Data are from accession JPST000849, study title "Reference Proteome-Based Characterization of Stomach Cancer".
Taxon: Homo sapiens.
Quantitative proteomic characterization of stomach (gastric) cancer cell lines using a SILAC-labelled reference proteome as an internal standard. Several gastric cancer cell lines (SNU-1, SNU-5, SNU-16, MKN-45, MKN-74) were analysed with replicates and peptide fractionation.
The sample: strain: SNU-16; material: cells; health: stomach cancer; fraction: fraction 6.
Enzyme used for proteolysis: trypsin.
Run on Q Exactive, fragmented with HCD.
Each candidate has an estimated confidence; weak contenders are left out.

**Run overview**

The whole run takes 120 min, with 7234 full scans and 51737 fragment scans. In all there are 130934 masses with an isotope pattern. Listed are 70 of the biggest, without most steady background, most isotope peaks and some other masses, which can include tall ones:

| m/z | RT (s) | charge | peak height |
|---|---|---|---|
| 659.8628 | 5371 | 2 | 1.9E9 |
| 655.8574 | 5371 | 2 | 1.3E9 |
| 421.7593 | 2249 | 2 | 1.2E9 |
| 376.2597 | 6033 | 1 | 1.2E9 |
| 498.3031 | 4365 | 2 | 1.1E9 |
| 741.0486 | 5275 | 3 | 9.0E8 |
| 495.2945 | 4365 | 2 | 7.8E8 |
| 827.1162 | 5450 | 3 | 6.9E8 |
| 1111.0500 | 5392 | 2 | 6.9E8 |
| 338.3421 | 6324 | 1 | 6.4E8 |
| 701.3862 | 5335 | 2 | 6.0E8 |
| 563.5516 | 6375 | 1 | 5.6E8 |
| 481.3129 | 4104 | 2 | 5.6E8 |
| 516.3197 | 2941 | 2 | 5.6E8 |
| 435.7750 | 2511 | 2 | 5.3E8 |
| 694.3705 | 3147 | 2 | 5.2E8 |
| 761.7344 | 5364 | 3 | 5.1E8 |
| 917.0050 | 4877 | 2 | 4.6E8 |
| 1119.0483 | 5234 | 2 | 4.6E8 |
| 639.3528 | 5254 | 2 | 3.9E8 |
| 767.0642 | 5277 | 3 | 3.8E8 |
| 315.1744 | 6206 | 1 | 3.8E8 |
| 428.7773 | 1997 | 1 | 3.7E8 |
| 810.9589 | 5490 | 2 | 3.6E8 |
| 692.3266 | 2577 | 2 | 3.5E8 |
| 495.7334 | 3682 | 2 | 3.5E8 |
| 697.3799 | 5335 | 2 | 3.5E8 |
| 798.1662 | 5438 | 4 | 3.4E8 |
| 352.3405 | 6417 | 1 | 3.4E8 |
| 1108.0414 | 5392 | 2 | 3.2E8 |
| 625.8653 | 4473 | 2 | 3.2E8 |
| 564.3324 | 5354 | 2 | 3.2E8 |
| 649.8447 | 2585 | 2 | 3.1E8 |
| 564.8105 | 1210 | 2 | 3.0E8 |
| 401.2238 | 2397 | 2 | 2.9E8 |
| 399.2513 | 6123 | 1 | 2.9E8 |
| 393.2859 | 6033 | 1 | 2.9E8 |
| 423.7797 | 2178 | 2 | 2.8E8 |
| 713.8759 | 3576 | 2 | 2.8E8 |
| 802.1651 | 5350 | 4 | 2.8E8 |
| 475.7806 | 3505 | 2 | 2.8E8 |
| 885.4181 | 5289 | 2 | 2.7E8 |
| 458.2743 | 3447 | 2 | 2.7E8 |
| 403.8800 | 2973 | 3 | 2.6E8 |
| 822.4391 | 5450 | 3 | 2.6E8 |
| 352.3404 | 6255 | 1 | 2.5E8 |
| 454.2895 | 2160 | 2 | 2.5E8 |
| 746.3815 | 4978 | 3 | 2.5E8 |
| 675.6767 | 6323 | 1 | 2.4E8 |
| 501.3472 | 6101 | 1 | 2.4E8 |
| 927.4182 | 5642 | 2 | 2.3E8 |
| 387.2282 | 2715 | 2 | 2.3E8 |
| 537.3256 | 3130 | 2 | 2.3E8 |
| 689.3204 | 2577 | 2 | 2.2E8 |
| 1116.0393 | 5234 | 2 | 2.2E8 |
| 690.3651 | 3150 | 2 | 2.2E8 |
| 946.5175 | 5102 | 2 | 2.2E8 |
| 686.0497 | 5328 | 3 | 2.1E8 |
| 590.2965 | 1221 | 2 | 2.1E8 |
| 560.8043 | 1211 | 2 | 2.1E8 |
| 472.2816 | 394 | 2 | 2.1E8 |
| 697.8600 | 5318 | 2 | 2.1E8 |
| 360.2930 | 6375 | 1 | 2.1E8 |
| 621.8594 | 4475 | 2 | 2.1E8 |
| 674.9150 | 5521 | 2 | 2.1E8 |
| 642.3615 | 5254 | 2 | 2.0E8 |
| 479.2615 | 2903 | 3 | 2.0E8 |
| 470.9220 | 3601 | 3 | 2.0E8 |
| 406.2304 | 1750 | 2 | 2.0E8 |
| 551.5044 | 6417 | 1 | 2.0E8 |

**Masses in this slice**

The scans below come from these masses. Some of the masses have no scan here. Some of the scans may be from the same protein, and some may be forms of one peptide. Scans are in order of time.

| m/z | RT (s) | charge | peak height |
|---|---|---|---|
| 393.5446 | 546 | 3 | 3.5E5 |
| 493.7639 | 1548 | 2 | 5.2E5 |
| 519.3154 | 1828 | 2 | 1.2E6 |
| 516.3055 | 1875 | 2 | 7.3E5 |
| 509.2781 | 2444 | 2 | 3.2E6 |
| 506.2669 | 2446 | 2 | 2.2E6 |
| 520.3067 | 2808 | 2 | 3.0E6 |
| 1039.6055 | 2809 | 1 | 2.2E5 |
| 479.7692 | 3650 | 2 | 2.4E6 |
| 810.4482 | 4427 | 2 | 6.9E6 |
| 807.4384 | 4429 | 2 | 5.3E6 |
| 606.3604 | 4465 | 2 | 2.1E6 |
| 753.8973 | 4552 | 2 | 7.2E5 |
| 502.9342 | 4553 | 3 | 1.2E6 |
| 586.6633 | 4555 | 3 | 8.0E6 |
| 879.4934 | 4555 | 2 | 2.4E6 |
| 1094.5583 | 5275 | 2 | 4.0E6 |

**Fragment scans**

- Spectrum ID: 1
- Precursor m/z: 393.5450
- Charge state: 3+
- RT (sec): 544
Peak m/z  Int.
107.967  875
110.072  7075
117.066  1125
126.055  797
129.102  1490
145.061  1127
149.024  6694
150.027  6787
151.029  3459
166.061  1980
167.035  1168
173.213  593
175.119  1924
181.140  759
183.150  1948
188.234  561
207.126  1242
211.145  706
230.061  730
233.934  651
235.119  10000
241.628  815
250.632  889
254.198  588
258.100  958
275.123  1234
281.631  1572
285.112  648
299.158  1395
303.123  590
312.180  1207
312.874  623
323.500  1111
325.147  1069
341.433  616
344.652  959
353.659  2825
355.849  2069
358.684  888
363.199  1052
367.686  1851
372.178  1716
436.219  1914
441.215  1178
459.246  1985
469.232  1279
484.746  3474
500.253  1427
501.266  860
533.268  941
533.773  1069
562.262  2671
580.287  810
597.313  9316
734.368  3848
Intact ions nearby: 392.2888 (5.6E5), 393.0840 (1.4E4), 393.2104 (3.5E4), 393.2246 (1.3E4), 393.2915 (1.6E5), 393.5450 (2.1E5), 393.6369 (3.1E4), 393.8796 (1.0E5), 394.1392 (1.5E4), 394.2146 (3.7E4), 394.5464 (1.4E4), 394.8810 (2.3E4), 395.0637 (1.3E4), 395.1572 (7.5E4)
Annotation: y1+ +R = 175.119 | y3+ +TS = 363.199 | y4+ +H = 500.253 | y4++ = 250.632 | y5+ +P = 597.313 | y5++ = 299.158 | y6+ +H = 734.368 | y6++ = 367.686 | y7++ +H = 436.219 | y8++ +P = 484.746 | y8+++ = 323.500 | y9++ +P = 533.268 | y9+++ = 355.849 | b2+ +IP = 211.145 | b8++ = 459.246 | y4-H2O++ = 241.628 | y5-NH3+ = 580.287 | y6-H2O++ = 358.684 | a2+ = 183.150 | internal PHH = 372.178 | internal PPHH = 469.232 | imm H = 110.072 | y9++ iso1 = 533.773
Proposed peptides: {"IPPHHPHTSR": "secure"}
From: Proteasome inhibitor PI31 subunit (PSMF1, Q92530)

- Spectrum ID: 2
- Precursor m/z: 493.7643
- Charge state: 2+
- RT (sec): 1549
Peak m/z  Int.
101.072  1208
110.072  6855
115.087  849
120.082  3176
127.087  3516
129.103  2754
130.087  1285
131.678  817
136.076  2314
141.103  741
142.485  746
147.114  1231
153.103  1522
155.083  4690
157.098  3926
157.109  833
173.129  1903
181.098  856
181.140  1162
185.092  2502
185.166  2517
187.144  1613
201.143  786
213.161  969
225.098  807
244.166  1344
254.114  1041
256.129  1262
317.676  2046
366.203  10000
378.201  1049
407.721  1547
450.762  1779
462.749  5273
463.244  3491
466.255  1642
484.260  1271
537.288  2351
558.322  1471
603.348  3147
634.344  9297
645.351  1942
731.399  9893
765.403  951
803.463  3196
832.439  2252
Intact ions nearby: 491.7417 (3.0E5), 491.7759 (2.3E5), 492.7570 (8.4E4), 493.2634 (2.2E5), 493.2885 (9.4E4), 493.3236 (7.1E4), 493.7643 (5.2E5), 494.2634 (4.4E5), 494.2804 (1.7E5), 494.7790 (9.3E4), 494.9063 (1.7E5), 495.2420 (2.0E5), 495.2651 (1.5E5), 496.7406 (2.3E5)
Annotation: y1+ +R(+6) = 181.140 | y4+ +MGP = 466.255 | y5+ +A = 537.288 | y6+ +P = 634.344 | y6++ = 317.676 | y7+ +P = 731.399 | y7++ = 366.203 | y8+ +T = 832.439 | b2+ +GP = 155.083 | b3+ +T = 256.129 | y8-H2O++ = 407.721 | a2+ = 127.087
Proposed peptides: {"GPTPPAMGPR(+6)": "secure"}
From: MAP7 domain-containing protein 1 (MAP7D1, Q3KQU3)

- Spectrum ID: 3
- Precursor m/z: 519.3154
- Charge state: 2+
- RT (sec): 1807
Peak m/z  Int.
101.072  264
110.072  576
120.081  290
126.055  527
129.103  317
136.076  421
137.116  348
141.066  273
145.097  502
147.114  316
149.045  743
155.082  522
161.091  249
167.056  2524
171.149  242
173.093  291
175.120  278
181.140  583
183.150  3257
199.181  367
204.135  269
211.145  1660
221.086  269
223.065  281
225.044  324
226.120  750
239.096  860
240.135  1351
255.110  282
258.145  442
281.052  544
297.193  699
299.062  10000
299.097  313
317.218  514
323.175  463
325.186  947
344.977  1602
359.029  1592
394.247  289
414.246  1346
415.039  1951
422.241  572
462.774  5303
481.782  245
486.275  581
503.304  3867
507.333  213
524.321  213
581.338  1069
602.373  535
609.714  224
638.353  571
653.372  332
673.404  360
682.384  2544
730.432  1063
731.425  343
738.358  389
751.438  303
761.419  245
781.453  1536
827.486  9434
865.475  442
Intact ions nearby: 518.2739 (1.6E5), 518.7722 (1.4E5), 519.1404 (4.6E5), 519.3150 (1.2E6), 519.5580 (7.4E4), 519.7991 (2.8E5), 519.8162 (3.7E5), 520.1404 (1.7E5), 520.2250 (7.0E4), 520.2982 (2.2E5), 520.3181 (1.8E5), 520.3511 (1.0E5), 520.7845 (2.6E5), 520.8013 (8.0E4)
Annotation: y1+ +R(+6) = 181.140 | y5+ = 503.304 | y6+ +V = 602.373 | y7+ +A = 673.404 | y8+ +G = 730.432 | y9+ +P = 827.486 | y9++ = 414.246 | y10++ +P = 462.774 | b2+ +LP = 211.145 | y5-NH3+ = 486.275 | a2+ = 183.150 | internal PGA = 226.120 | internal PPGA = 323.175 | internal PGAV = 325.186 | internal PPGAV = 422.241
Proposed peptides: {"LPPGAVPPGAR(+6)": "secure"}
From: Proteasome inhibitor PI31 subunit (PSMF1, Q92530)

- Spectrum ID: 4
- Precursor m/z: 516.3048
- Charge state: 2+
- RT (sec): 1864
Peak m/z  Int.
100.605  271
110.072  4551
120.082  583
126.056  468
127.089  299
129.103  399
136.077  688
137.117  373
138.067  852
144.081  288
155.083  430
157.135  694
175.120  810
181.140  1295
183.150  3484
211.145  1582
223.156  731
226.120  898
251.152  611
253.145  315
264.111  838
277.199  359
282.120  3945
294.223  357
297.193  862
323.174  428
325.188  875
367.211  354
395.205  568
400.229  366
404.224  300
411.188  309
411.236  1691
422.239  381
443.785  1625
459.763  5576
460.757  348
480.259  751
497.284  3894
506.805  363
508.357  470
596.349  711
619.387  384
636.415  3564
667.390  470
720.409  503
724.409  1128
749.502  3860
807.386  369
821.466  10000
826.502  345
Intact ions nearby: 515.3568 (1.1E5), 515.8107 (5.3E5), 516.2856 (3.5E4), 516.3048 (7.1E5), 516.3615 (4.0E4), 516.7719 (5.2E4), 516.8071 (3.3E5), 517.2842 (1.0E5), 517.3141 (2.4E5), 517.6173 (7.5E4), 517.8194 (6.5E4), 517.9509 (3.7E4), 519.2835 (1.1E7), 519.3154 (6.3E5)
Compared with scan 3, the neutral mass is about 6.02 Da lighter. Recurring here: that scan's b2+. Shifted by that mass: that scan's y1+ to 175.120, y5+ to 497.284, y6+ to 596.349, y7+ to 667.390, y8+ to 724.409.
Annotation: y1+ +R = 175.120 | y4+ +PGA = 400.229 | y5+ +P = 497.284 | y6+ +V = 596.349 | y7+ +A = 667.390 | y8+ +G = 724.409 | y9+ +P = 821.466 | y9++ = 411.236 | y10++ +P = 459.763 | b2+ +LP = 211.145 | y5-NH3+ = 480.259 | a2+ = 183.150 | internal PG-CO = 127.089 | internal PG = 155.083 | internal PGA = 226.120 | internal PPGA = 323.174 | internal PGAV = 325.188 | internal PPGAV = 422.239
Proposed peptides: {"LPPGAVPPGAR": "secure"}
From: Proteasome inhibitor PI31 subunit (PSMF1, Q92530)

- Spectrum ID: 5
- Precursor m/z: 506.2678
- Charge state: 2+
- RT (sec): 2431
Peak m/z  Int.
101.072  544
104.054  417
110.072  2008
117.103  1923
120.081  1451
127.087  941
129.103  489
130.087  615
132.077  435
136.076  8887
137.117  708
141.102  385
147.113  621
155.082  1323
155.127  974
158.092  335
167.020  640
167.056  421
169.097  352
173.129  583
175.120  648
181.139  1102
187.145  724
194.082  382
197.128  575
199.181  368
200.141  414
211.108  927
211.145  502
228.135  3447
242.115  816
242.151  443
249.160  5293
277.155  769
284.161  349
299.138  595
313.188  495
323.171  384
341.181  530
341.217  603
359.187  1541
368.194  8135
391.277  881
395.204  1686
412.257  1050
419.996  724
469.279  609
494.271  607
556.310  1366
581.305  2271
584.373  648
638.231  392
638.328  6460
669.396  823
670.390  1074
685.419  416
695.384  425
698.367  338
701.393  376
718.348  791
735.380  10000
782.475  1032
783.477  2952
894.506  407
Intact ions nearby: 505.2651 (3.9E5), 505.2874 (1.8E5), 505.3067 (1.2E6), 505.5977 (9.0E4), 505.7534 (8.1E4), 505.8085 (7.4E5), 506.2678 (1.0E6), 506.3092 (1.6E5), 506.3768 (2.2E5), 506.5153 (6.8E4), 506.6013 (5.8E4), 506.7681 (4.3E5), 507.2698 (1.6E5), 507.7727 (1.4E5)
Annotation: y1+ +R = 175.120 | y3+ +YG = 395.204 | y4+ +V = 494.271 | y5+ +S = 581.305 | y6+ +G = 638.328 | y7+ +P = 735.380 | y7++ = 368.194 | b2+ +LY = 277.155 | y1-NH3+ = 158.092 | y7-NH3+ = 718.348 | y7-H2O++ = 359.187 | a2+ = 249.160 | internal PG-CO = 127.087 | internal PG = 155.082 | internal PGS = 242.115 | internal PGSV = 341.181 | imm Y = 136.076
Proposed peptides: {"LYPGSVYGR": "secure"}
From: Structural maintenance of chromosomes protein 1A (SMC1A, Q14683)

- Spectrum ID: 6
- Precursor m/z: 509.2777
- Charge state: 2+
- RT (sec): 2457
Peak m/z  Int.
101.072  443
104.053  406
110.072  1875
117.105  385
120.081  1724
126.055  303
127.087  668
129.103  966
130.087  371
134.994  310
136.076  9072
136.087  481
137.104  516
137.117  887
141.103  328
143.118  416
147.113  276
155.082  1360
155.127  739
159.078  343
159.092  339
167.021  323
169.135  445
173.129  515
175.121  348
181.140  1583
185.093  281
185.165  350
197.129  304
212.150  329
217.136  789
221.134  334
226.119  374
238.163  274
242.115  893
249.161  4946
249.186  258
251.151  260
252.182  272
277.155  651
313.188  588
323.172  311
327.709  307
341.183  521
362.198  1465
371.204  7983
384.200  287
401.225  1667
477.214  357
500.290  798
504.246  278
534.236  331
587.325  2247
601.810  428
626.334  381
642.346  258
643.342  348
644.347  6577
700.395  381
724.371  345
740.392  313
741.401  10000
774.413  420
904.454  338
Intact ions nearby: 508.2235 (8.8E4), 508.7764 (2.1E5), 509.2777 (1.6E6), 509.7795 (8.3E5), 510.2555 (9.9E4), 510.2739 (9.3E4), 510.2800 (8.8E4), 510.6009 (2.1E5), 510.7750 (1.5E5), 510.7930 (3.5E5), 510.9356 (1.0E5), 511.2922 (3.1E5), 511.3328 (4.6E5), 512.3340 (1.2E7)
Against scan 5, this peptide measures about 6.02 Da heavier. The peaks in common include scan 5's b2+. Moved by the same mass: that scan's y1+ to 181.140, y3+ to 401.225, y4+ to 500.290, y5+ to 587.325, y6+ to 644.347.
Annotation: y1+ +R(+6) = 181.140 | y2+ +G = 238.163 | y3+ +Y = 401.225 | y4+ +V = 500.290 | y5+ +S = 587.325 | y6+ +G = 644.347 | y7+ +P = 741.401 | y7++ = 371.204 | b2+ +LY = 277.155 | y2-NH3+ = 221.134 | y3-NH3+ = 384.200 | y6-H2O+ = 626.334 | y7-NH3+ = 724.371 | y7-H2O++ = 362.198 | a2+ = 249.161 | internal PG-CO = 127.087 | internal PG = 155.082 | internal PGS = 242.115 | internal PGSV = 341.183 | internal PGSVY = 504.246 | imm Y = 136.076
Proposed peptides: {"LYPGSVYGR(+6)": "secure"}
From: Structural maintenance of chromosomes protein 1A (SMC1A, Q14683)

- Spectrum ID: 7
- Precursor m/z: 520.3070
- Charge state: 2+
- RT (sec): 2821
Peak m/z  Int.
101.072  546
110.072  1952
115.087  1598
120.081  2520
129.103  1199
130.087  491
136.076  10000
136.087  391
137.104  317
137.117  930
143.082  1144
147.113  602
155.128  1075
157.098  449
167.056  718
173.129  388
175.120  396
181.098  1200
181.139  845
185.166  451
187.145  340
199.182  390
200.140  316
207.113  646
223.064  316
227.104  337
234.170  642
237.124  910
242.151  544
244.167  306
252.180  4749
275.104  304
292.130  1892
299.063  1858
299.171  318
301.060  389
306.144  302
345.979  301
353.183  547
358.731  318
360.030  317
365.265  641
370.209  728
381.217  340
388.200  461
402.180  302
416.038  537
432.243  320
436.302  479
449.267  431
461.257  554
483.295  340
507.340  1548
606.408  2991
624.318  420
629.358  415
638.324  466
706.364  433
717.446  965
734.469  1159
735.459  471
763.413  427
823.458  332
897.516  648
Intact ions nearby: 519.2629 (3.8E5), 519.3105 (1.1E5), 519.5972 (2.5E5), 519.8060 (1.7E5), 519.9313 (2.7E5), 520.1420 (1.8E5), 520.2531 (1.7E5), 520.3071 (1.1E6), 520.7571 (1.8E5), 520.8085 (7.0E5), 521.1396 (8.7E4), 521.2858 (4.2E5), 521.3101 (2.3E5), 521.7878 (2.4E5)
Annotation: y1+ +K(+8) = 155.128 | y2+ +P = 252.180 | y3+ +L = 365.265 | y4+ +A = 436.302 | y5+ +A = 507.340 | y6+ +V = 606.408 | y7+ +Q = 734.469 | y8++ +Y = 449.267 | b2+ +AA = 143.082 | b3+ +Y = 306.144 | y1-H2O+ = 137.117 | y2-H2O+ = 234.170 | y7-NH3+ = 717.446 | a2+ = 115.087 | internal VAA = 242.151 | internal YQ = 292.130 | internal QVA = 299.171 | internal QVAA = 370.209 | imm Q = 101.072 | imm Y = 136.076
Proposed peptides: {"AAYQVAALPK(+8)": "secure"}
From: 2-iminobutanoate/2-iminopropanoate deaminase (RIDA, P52758)

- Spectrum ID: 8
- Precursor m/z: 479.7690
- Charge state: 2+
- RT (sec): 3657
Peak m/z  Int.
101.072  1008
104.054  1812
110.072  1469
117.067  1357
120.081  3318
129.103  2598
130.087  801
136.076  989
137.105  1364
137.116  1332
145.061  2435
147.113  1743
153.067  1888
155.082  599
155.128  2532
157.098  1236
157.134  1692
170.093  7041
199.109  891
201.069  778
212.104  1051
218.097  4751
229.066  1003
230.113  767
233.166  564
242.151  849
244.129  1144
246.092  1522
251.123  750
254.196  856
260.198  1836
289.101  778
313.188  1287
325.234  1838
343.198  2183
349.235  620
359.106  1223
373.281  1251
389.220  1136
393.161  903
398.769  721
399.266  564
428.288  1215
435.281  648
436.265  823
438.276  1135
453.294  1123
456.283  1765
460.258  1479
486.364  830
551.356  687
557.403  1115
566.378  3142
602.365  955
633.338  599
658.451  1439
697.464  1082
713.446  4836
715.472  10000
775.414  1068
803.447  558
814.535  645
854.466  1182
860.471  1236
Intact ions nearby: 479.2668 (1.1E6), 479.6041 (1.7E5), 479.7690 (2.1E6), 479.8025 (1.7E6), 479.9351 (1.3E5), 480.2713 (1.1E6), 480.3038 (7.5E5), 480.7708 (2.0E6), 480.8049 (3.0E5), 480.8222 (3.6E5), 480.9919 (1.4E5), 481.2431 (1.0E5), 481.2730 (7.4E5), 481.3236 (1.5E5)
Annotation: y1+ +K(+8) = 155.128 | y2+ +V = 254.196 | y3+ +A = 325.234 | y4+ +Q = 453.294 | y5+ +L = 566.378 | y6+ +F = 713.446 | b2+ +NM = 246.092 | b3+ +F = 393.161 | y1-H2O+ = 137.116 | y4-H2O+ = 435.281 | y4-NH3+ = 436.265 | b2-NH3+ = 229.066 | a2+ = 218.097 | internal LQA = 313.188 | internal FLQ = 389.220 | internal FLQA = 460.258 | imm Q = 101.072 | imm M = 104.054 | imm F = 120.081
Proposed peptides: {"NMFLQAVK(+8)": "secure"}
From: Protein diaphanous homolog 1 (DIAPH1, O60610)

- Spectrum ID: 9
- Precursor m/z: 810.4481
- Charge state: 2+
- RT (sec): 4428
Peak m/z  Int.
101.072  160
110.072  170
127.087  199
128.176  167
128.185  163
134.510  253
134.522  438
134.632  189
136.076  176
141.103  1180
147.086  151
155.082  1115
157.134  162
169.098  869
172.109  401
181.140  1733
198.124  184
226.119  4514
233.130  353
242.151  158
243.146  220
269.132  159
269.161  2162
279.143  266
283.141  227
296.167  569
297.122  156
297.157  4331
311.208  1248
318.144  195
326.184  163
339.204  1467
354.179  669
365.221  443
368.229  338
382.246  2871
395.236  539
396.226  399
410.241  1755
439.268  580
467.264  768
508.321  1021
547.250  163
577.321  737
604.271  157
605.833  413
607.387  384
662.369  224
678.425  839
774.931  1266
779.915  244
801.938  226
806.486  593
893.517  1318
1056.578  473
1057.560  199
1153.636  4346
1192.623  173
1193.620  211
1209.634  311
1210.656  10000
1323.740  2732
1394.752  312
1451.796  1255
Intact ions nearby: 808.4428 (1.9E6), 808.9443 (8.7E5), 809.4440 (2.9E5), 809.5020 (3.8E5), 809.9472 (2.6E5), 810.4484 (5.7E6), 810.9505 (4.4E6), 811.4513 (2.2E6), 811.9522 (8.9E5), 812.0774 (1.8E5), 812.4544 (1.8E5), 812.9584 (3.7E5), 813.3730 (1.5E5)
Annotation: y1+ +R(+6) = 181.140 | y2+ +D = 296.167 | y3+ +V = 395.236 | y4+ +L = 508.321 | y5+ +V = 607.387 | y6+ +A = 678.425 | y7+ +Q = 806.486 | y8+ +S = 893.517 | y9+ +Y = 1056.578 | y10+ +P = 1153.636 | y10++ = 577.321 | y11+ +G = 1210.656 | y11++ = 605.833 | y12+ +I = 1323.740 | y12++ = 662.369 | y14+ +GA = 1451.796 | y15++ +P = 774.931 | b2+ +AP = 169.098 | b3+ +G = 226.119 | b4+ +A = 297.157 | b5+ +I = 410.241 | b6+ +G = 467.264 | y11-NH3+ = 1193.620 | b4-H2O+ = 279.143 | a2+ = 141.103 | a3+ = 198.124 | a4+ = 269.161 | a5+ = 382.246 | a6+ = 439.268 | p-NH3++ = 801.938 | internal PG-CO = 127.087 | internal PG = 155.082 | internal GAI = 242.151 | internal GPY = 318.144 | internal PGAI = 339.204 | internal PGAIG = 396.226 | internal PYSQA = 547.250 | imm Q = 101.072 | imm Y = 136.076
Proposed peptides: {"APGAIGPYSQAVLVDR(+6)": "secure"}
From: 2-iminobutanoate/2-iminopropanoate deaminase (RIDA, P52758)

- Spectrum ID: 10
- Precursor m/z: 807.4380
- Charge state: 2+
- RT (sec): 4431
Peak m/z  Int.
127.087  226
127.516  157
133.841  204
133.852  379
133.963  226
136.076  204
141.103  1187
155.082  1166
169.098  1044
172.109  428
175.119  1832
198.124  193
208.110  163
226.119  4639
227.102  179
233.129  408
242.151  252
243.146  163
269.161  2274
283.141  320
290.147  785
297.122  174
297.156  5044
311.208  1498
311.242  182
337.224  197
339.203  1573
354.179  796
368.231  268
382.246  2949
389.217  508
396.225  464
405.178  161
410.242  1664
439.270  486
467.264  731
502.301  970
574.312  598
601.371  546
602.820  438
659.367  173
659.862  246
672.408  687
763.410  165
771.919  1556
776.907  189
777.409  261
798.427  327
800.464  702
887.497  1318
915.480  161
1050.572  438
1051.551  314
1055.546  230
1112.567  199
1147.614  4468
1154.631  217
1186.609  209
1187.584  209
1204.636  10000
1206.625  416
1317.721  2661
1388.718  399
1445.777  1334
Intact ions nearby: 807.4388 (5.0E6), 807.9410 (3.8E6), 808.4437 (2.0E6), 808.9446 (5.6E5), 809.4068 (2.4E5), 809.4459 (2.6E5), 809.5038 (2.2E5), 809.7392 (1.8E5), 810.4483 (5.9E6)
Compared with scan 9, this peptide measures about 6.02 Da lighter. Shared peaks include that scan's b2+, b3+, b4+, b5+ and b6+. Moved by the same mass: that scan's y1+ to 175.119, y2+ to 290.147, y3+ to 389.217, y4+ to 502.301, y5+ to 601.371.
Annotation: y1+ +R = 175.119 | y2+ +D = 290.147 | y3+ +V = 389.217 | y4+ +L = 502.301 | y5+ +V = 601.371 | y6+ +A = 672.408 | y7+ +Q = 800.464 | y8+ +S = 887.497 | y9+ +Y = 1050.572 | y10+ +P = 1147.614 | y10++ = 574.312 | y11+ +G = 1204.636 | y11++ = 602.820 | y12+ +I = 1317.721 | y12++ = 659.367 | y14+ +GA = 1445.777 | y15++ +P = 771.919 | b2+ +AP = 169.098 | b3+ +G = 226.119 | b4+ +A = 297.156 | b5+ +I = 410.242 | b6+ +G = 467.264 | b12+ = 1112.567 | y15-NH3++ = 763.410 | b3-H2O+ = 208.110 | a2+ = 141.103 | a3+ = 198.124 | a4+ = 269.161 | a5+ = 382.246 | a6+ = 439.270 | p-H2O++ = 798.427 | internal PG-CO = 127.087 | internal PG = 155.082 | internal GAI = 242.151 | internal PGAI = 339.203 | internal PGAIG = 396.225 | internal GPYS = 405.178 | imm Y = 136.076
Proposed peptides: {"APGAIGPYSQAVLVDR": "secure"}
From: 2-iminobutanoate/2-iminopropanoate deaminase (RIDA, P52758)

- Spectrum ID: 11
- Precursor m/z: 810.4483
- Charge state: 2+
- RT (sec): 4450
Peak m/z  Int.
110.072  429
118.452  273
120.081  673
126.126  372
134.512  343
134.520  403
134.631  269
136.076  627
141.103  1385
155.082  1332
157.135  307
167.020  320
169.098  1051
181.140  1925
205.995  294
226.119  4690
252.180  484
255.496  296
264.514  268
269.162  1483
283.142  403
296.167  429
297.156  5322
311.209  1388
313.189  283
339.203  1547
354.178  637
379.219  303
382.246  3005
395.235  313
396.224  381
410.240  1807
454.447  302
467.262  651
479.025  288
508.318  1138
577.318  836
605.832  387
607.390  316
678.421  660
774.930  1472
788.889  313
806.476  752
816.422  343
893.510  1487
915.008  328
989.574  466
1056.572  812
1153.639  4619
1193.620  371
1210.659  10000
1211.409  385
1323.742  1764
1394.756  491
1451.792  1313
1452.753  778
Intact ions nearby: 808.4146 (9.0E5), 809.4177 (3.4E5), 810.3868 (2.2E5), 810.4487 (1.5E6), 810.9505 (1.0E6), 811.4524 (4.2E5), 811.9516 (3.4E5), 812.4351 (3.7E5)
The same precursor as scan 9 and at about the same time. The peaks in common include that scan's y9+, y10+, y10++, y11+, y11++, y12+, y14+ and y15++.
Annotation: y1+ +R(+6) = 181.140 | y2+ +D = 296.167 | y3+ +V = 395.235 | y4+ +L = 508.318 | y5+ +V = 607.390 | y6+ +A = 678.421 | y7+ +Q = 806.476 | y8+ +S = 893.510 | y9+ +Y = 1056.572 | y10+ +P = 1153.639 | y10++ = 577.318 | y11+ +G = 1210.659 | y11++ = 605.832 | y12+ +I = 1323.742 | y13+ +A = 1394.756 | y14+ +G = 1451.792 | y15++ +P = 774.930 | b2+ +AP = 169.098 | b3+ +G = 226.119 | b4+ +A = 297.156 | b5+ +I = 410.240 | b6+ +G = 467.262 | y11-NH3+ = 1193.620 | a2+ = 141.103 | a4+ = 269.162 | a5+ = 382.246 | internal PG = 155.082 | internal PGAI = 339.203 | internal PGAIG = 396.224 | imm Y = 136.076
Proposed peptides: {"APGAIGPYSQAVLVDR(+6)": "secure"}
From: 2-iminobutanoate/2-iminopropanoate deaminase (RIDA, P52758)

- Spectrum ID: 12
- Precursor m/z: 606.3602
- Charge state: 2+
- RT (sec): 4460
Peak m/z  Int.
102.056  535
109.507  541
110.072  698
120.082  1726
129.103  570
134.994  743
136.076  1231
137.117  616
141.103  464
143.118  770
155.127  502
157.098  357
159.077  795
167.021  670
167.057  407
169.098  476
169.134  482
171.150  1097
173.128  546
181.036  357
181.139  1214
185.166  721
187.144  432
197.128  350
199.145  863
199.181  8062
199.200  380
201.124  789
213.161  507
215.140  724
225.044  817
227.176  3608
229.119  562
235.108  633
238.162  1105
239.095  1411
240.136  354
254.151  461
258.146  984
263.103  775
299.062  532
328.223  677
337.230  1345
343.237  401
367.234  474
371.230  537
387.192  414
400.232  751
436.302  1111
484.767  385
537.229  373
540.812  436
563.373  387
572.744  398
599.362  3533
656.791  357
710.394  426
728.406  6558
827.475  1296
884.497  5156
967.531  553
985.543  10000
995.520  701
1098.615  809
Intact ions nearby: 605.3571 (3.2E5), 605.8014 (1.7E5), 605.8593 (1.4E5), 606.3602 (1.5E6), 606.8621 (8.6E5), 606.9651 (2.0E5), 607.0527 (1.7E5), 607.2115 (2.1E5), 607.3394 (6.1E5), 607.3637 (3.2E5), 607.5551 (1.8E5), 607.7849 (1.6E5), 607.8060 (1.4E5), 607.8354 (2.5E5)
Annotation: y1+ +R(+6) = 181.139 | y2+ +G = 238.162 | y3+ +V = 337.230 | y4+ +V = 436.302 | y5+ +Y = 599.362 | y6+ +E = 728.406 | y7+ +V = 827.475 | y8+ +G = 884.497 | y9+ +T = 985.543 | b2+ +LL = 227.176 | b3+ +T = 328.223 | y6-H2O+ = 710.394 | y9-H2O+ = 967.531 | y9-NH3++ = 484.767 | y10-H2O++ = 540.812 | b4-H2O+ = 367.234 | a2+ = 199.181 | internal GV-CO = 129.103 | internal GV = 157.098 | internal TG = 159.077 | internal VV-CO = 171.150 | internal LT-CO = 187.144 | internal LT-H2O = 197.128 | internal VV = 199.145 | internal VE-CO = 201.124 | internal LT = 215.140 | internal VE = 229.119 | internal TGV-H2O = 240.136 | internal TGV = 258.146 | internal LTGV = 371.230 | internal TGVE = 387.192 | imm E = 102.056 | imm Y = 136.076
Proposed peptides: {"LLTGVEYVVGR(+6)": "secure"}
From: Nibrin (NBN, O60934)

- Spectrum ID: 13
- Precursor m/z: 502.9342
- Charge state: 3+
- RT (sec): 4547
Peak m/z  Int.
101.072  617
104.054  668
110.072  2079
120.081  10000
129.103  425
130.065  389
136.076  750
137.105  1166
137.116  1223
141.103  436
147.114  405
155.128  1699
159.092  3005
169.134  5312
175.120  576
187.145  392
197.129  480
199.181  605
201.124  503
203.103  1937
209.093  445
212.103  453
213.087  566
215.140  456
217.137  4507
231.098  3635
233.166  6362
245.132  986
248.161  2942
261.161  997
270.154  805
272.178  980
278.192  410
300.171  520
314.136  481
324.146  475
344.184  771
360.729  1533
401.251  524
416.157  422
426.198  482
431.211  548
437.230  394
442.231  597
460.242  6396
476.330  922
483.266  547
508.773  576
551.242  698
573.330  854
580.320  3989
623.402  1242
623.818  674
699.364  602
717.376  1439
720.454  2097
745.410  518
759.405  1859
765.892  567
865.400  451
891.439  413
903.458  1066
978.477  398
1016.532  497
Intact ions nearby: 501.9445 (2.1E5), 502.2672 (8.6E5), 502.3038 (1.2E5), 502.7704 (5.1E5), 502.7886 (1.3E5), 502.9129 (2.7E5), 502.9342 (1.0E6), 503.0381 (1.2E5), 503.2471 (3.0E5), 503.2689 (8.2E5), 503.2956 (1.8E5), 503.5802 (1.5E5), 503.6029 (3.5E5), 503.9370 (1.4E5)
Annotation: y1+ +K(+8) = 155.128 | y2+ +D = 270.154 | y4+ +NV = 483.266 | y5+ +P = 580.320 | y6+ +H = 717.376 | y7+ +W = 903.458 | y8+ +I = 1016.532 | y8++ = 508.773 | y10++ +TE = 623.818 | b2+ +FI = 261.161 | y1-H2O+ = 137.116 | y6-H2O+ = 699.364 | a2+ = 233.166 | internal ITE = 344.184 | internal PNVD = 426.198 | internal IWH = 437.230 | imm H = 110.072 | imm F = 120.081 | imm W = 159.092
Proposed peptides: {"FITEIWHPNVDK(+8)": "secure"}
From: Ubiquitin-conjugating enzyme E2 G1 (UBE2G1, P62253)

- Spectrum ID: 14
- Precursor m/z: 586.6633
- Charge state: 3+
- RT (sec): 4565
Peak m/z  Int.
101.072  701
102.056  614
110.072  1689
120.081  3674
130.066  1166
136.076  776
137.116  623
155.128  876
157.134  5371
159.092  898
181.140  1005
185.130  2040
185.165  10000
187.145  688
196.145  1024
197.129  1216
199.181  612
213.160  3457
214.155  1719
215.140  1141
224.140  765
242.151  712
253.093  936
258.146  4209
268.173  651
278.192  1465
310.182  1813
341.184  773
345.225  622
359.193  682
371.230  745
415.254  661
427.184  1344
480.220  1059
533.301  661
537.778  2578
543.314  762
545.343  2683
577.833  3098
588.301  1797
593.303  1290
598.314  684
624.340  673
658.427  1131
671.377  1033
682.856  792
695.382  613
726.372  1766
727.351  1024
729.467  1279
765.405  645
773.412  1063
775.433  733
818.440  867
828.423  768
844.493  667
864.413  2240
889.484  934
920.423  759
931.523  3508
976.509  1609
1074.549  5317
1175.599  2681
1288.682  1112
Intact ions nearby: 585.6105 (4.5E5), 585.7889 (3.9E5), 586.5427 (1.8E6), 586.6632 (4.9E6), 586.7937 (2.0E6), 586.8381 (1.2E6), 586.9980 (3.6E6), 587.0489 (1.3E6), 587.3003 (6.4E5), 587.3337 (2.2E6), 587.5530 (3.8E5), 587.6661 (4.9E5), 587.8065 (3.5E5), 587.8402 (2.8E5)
Annotation: y1+ +K(+8) = 155.128 | y4+ +QWE = 598.314 | y5+ +E = 727.351 | y6+ +H = 864.413 | y8+ +PI = 1074.549 | y8++ = 537.778 | y9+ +T = 1175.599 | y9++ = 588.301 | y10+ +I = 1288.682 | y13++ +SGI = 773.412 | b2+ +IV = 213.160 | y1-H2O+ = 137.116 | a2+ = 185.165 | internal SGI = 258.146 | internal SGII = 371.230 | imm Q = 101.072 | imm E = 102.056 | imm H = 110.072 | imm W = 159.092
Proposed peptides: {"IVSGIITPIHEQWEK(+8)": "secure"}
From: Proteasome inhibitor PI31 subunit (PSMF1, Q92530)

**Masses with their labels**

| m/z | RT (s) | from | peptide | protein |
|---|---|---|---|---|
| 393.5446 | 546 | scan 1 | IPPHHPHTSR | PSMF1 |
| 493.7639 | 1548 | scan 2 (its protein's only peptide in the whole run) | GPTPPAMGPR(+6) | MAP7D1 (rests on one peptide) |
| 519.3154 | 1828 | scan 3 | LPPGAVPPGAR(+6) | PSMF1 |
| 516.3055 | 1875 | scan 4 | LPPGAVPPGAR | PSMF1 |
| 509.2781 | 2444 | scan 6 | LYPGSVYGR(+6) | SMC1A |
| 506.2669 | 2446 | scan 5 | LYPGSVYGR | SMC1A |
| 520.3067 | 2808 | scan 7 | AAYQVAALPK(+8) | RIDA |
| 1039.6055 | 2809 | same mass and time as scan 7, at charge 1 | AAYQVAALPK(+8) | RIDA |
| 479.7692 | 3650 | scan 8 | NMFLQAVK(+8) | DIAPH1 |
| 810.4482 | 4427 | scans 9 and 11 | APGAIGPYSQAVLVDR(+6) | RIDA |
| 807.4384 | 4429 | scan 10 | APGAIGPYSQAVLVDR | RIDA |
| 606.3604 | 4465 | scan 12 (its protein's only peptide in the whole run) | LLTGVEYVVGR(+6) | NBN (rests on one peptide) |
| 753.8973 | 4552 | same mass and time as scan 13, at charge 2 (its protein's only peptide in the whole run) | FITEIWHPNVDK(+8) | UBE2G1 (rests on one peptide) |
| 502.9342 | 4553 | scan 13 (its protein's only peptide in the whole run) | FITEIWHPNVDK(+8) | UBE2G1 (rests on one peptide) |
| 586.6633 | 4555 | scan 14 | IVSGIITPIHEQWEK(+8) | PSMF1 |
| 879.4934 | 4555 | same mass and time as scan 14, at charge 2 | IVSGIITPIHEQWEK(+8) | PSMF1 |
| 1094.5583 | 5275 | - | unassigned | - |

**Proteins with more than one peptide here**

- Scans 1, 3, 4 and 14: 3 peptides of Proteasome inhibitor PI31 subunit (PSMF1, Q92530). These scans cover residues 134-148, 171-180 and 232-242 of its 271 residues.
- Scans 7, 9, 10 and 11: 2 peptides of 2-iminobutanoate/2-iminopropanoate deaminase (RIDA, P52758). These scans cover residues 14-29 and 108-117 of its 137 residues.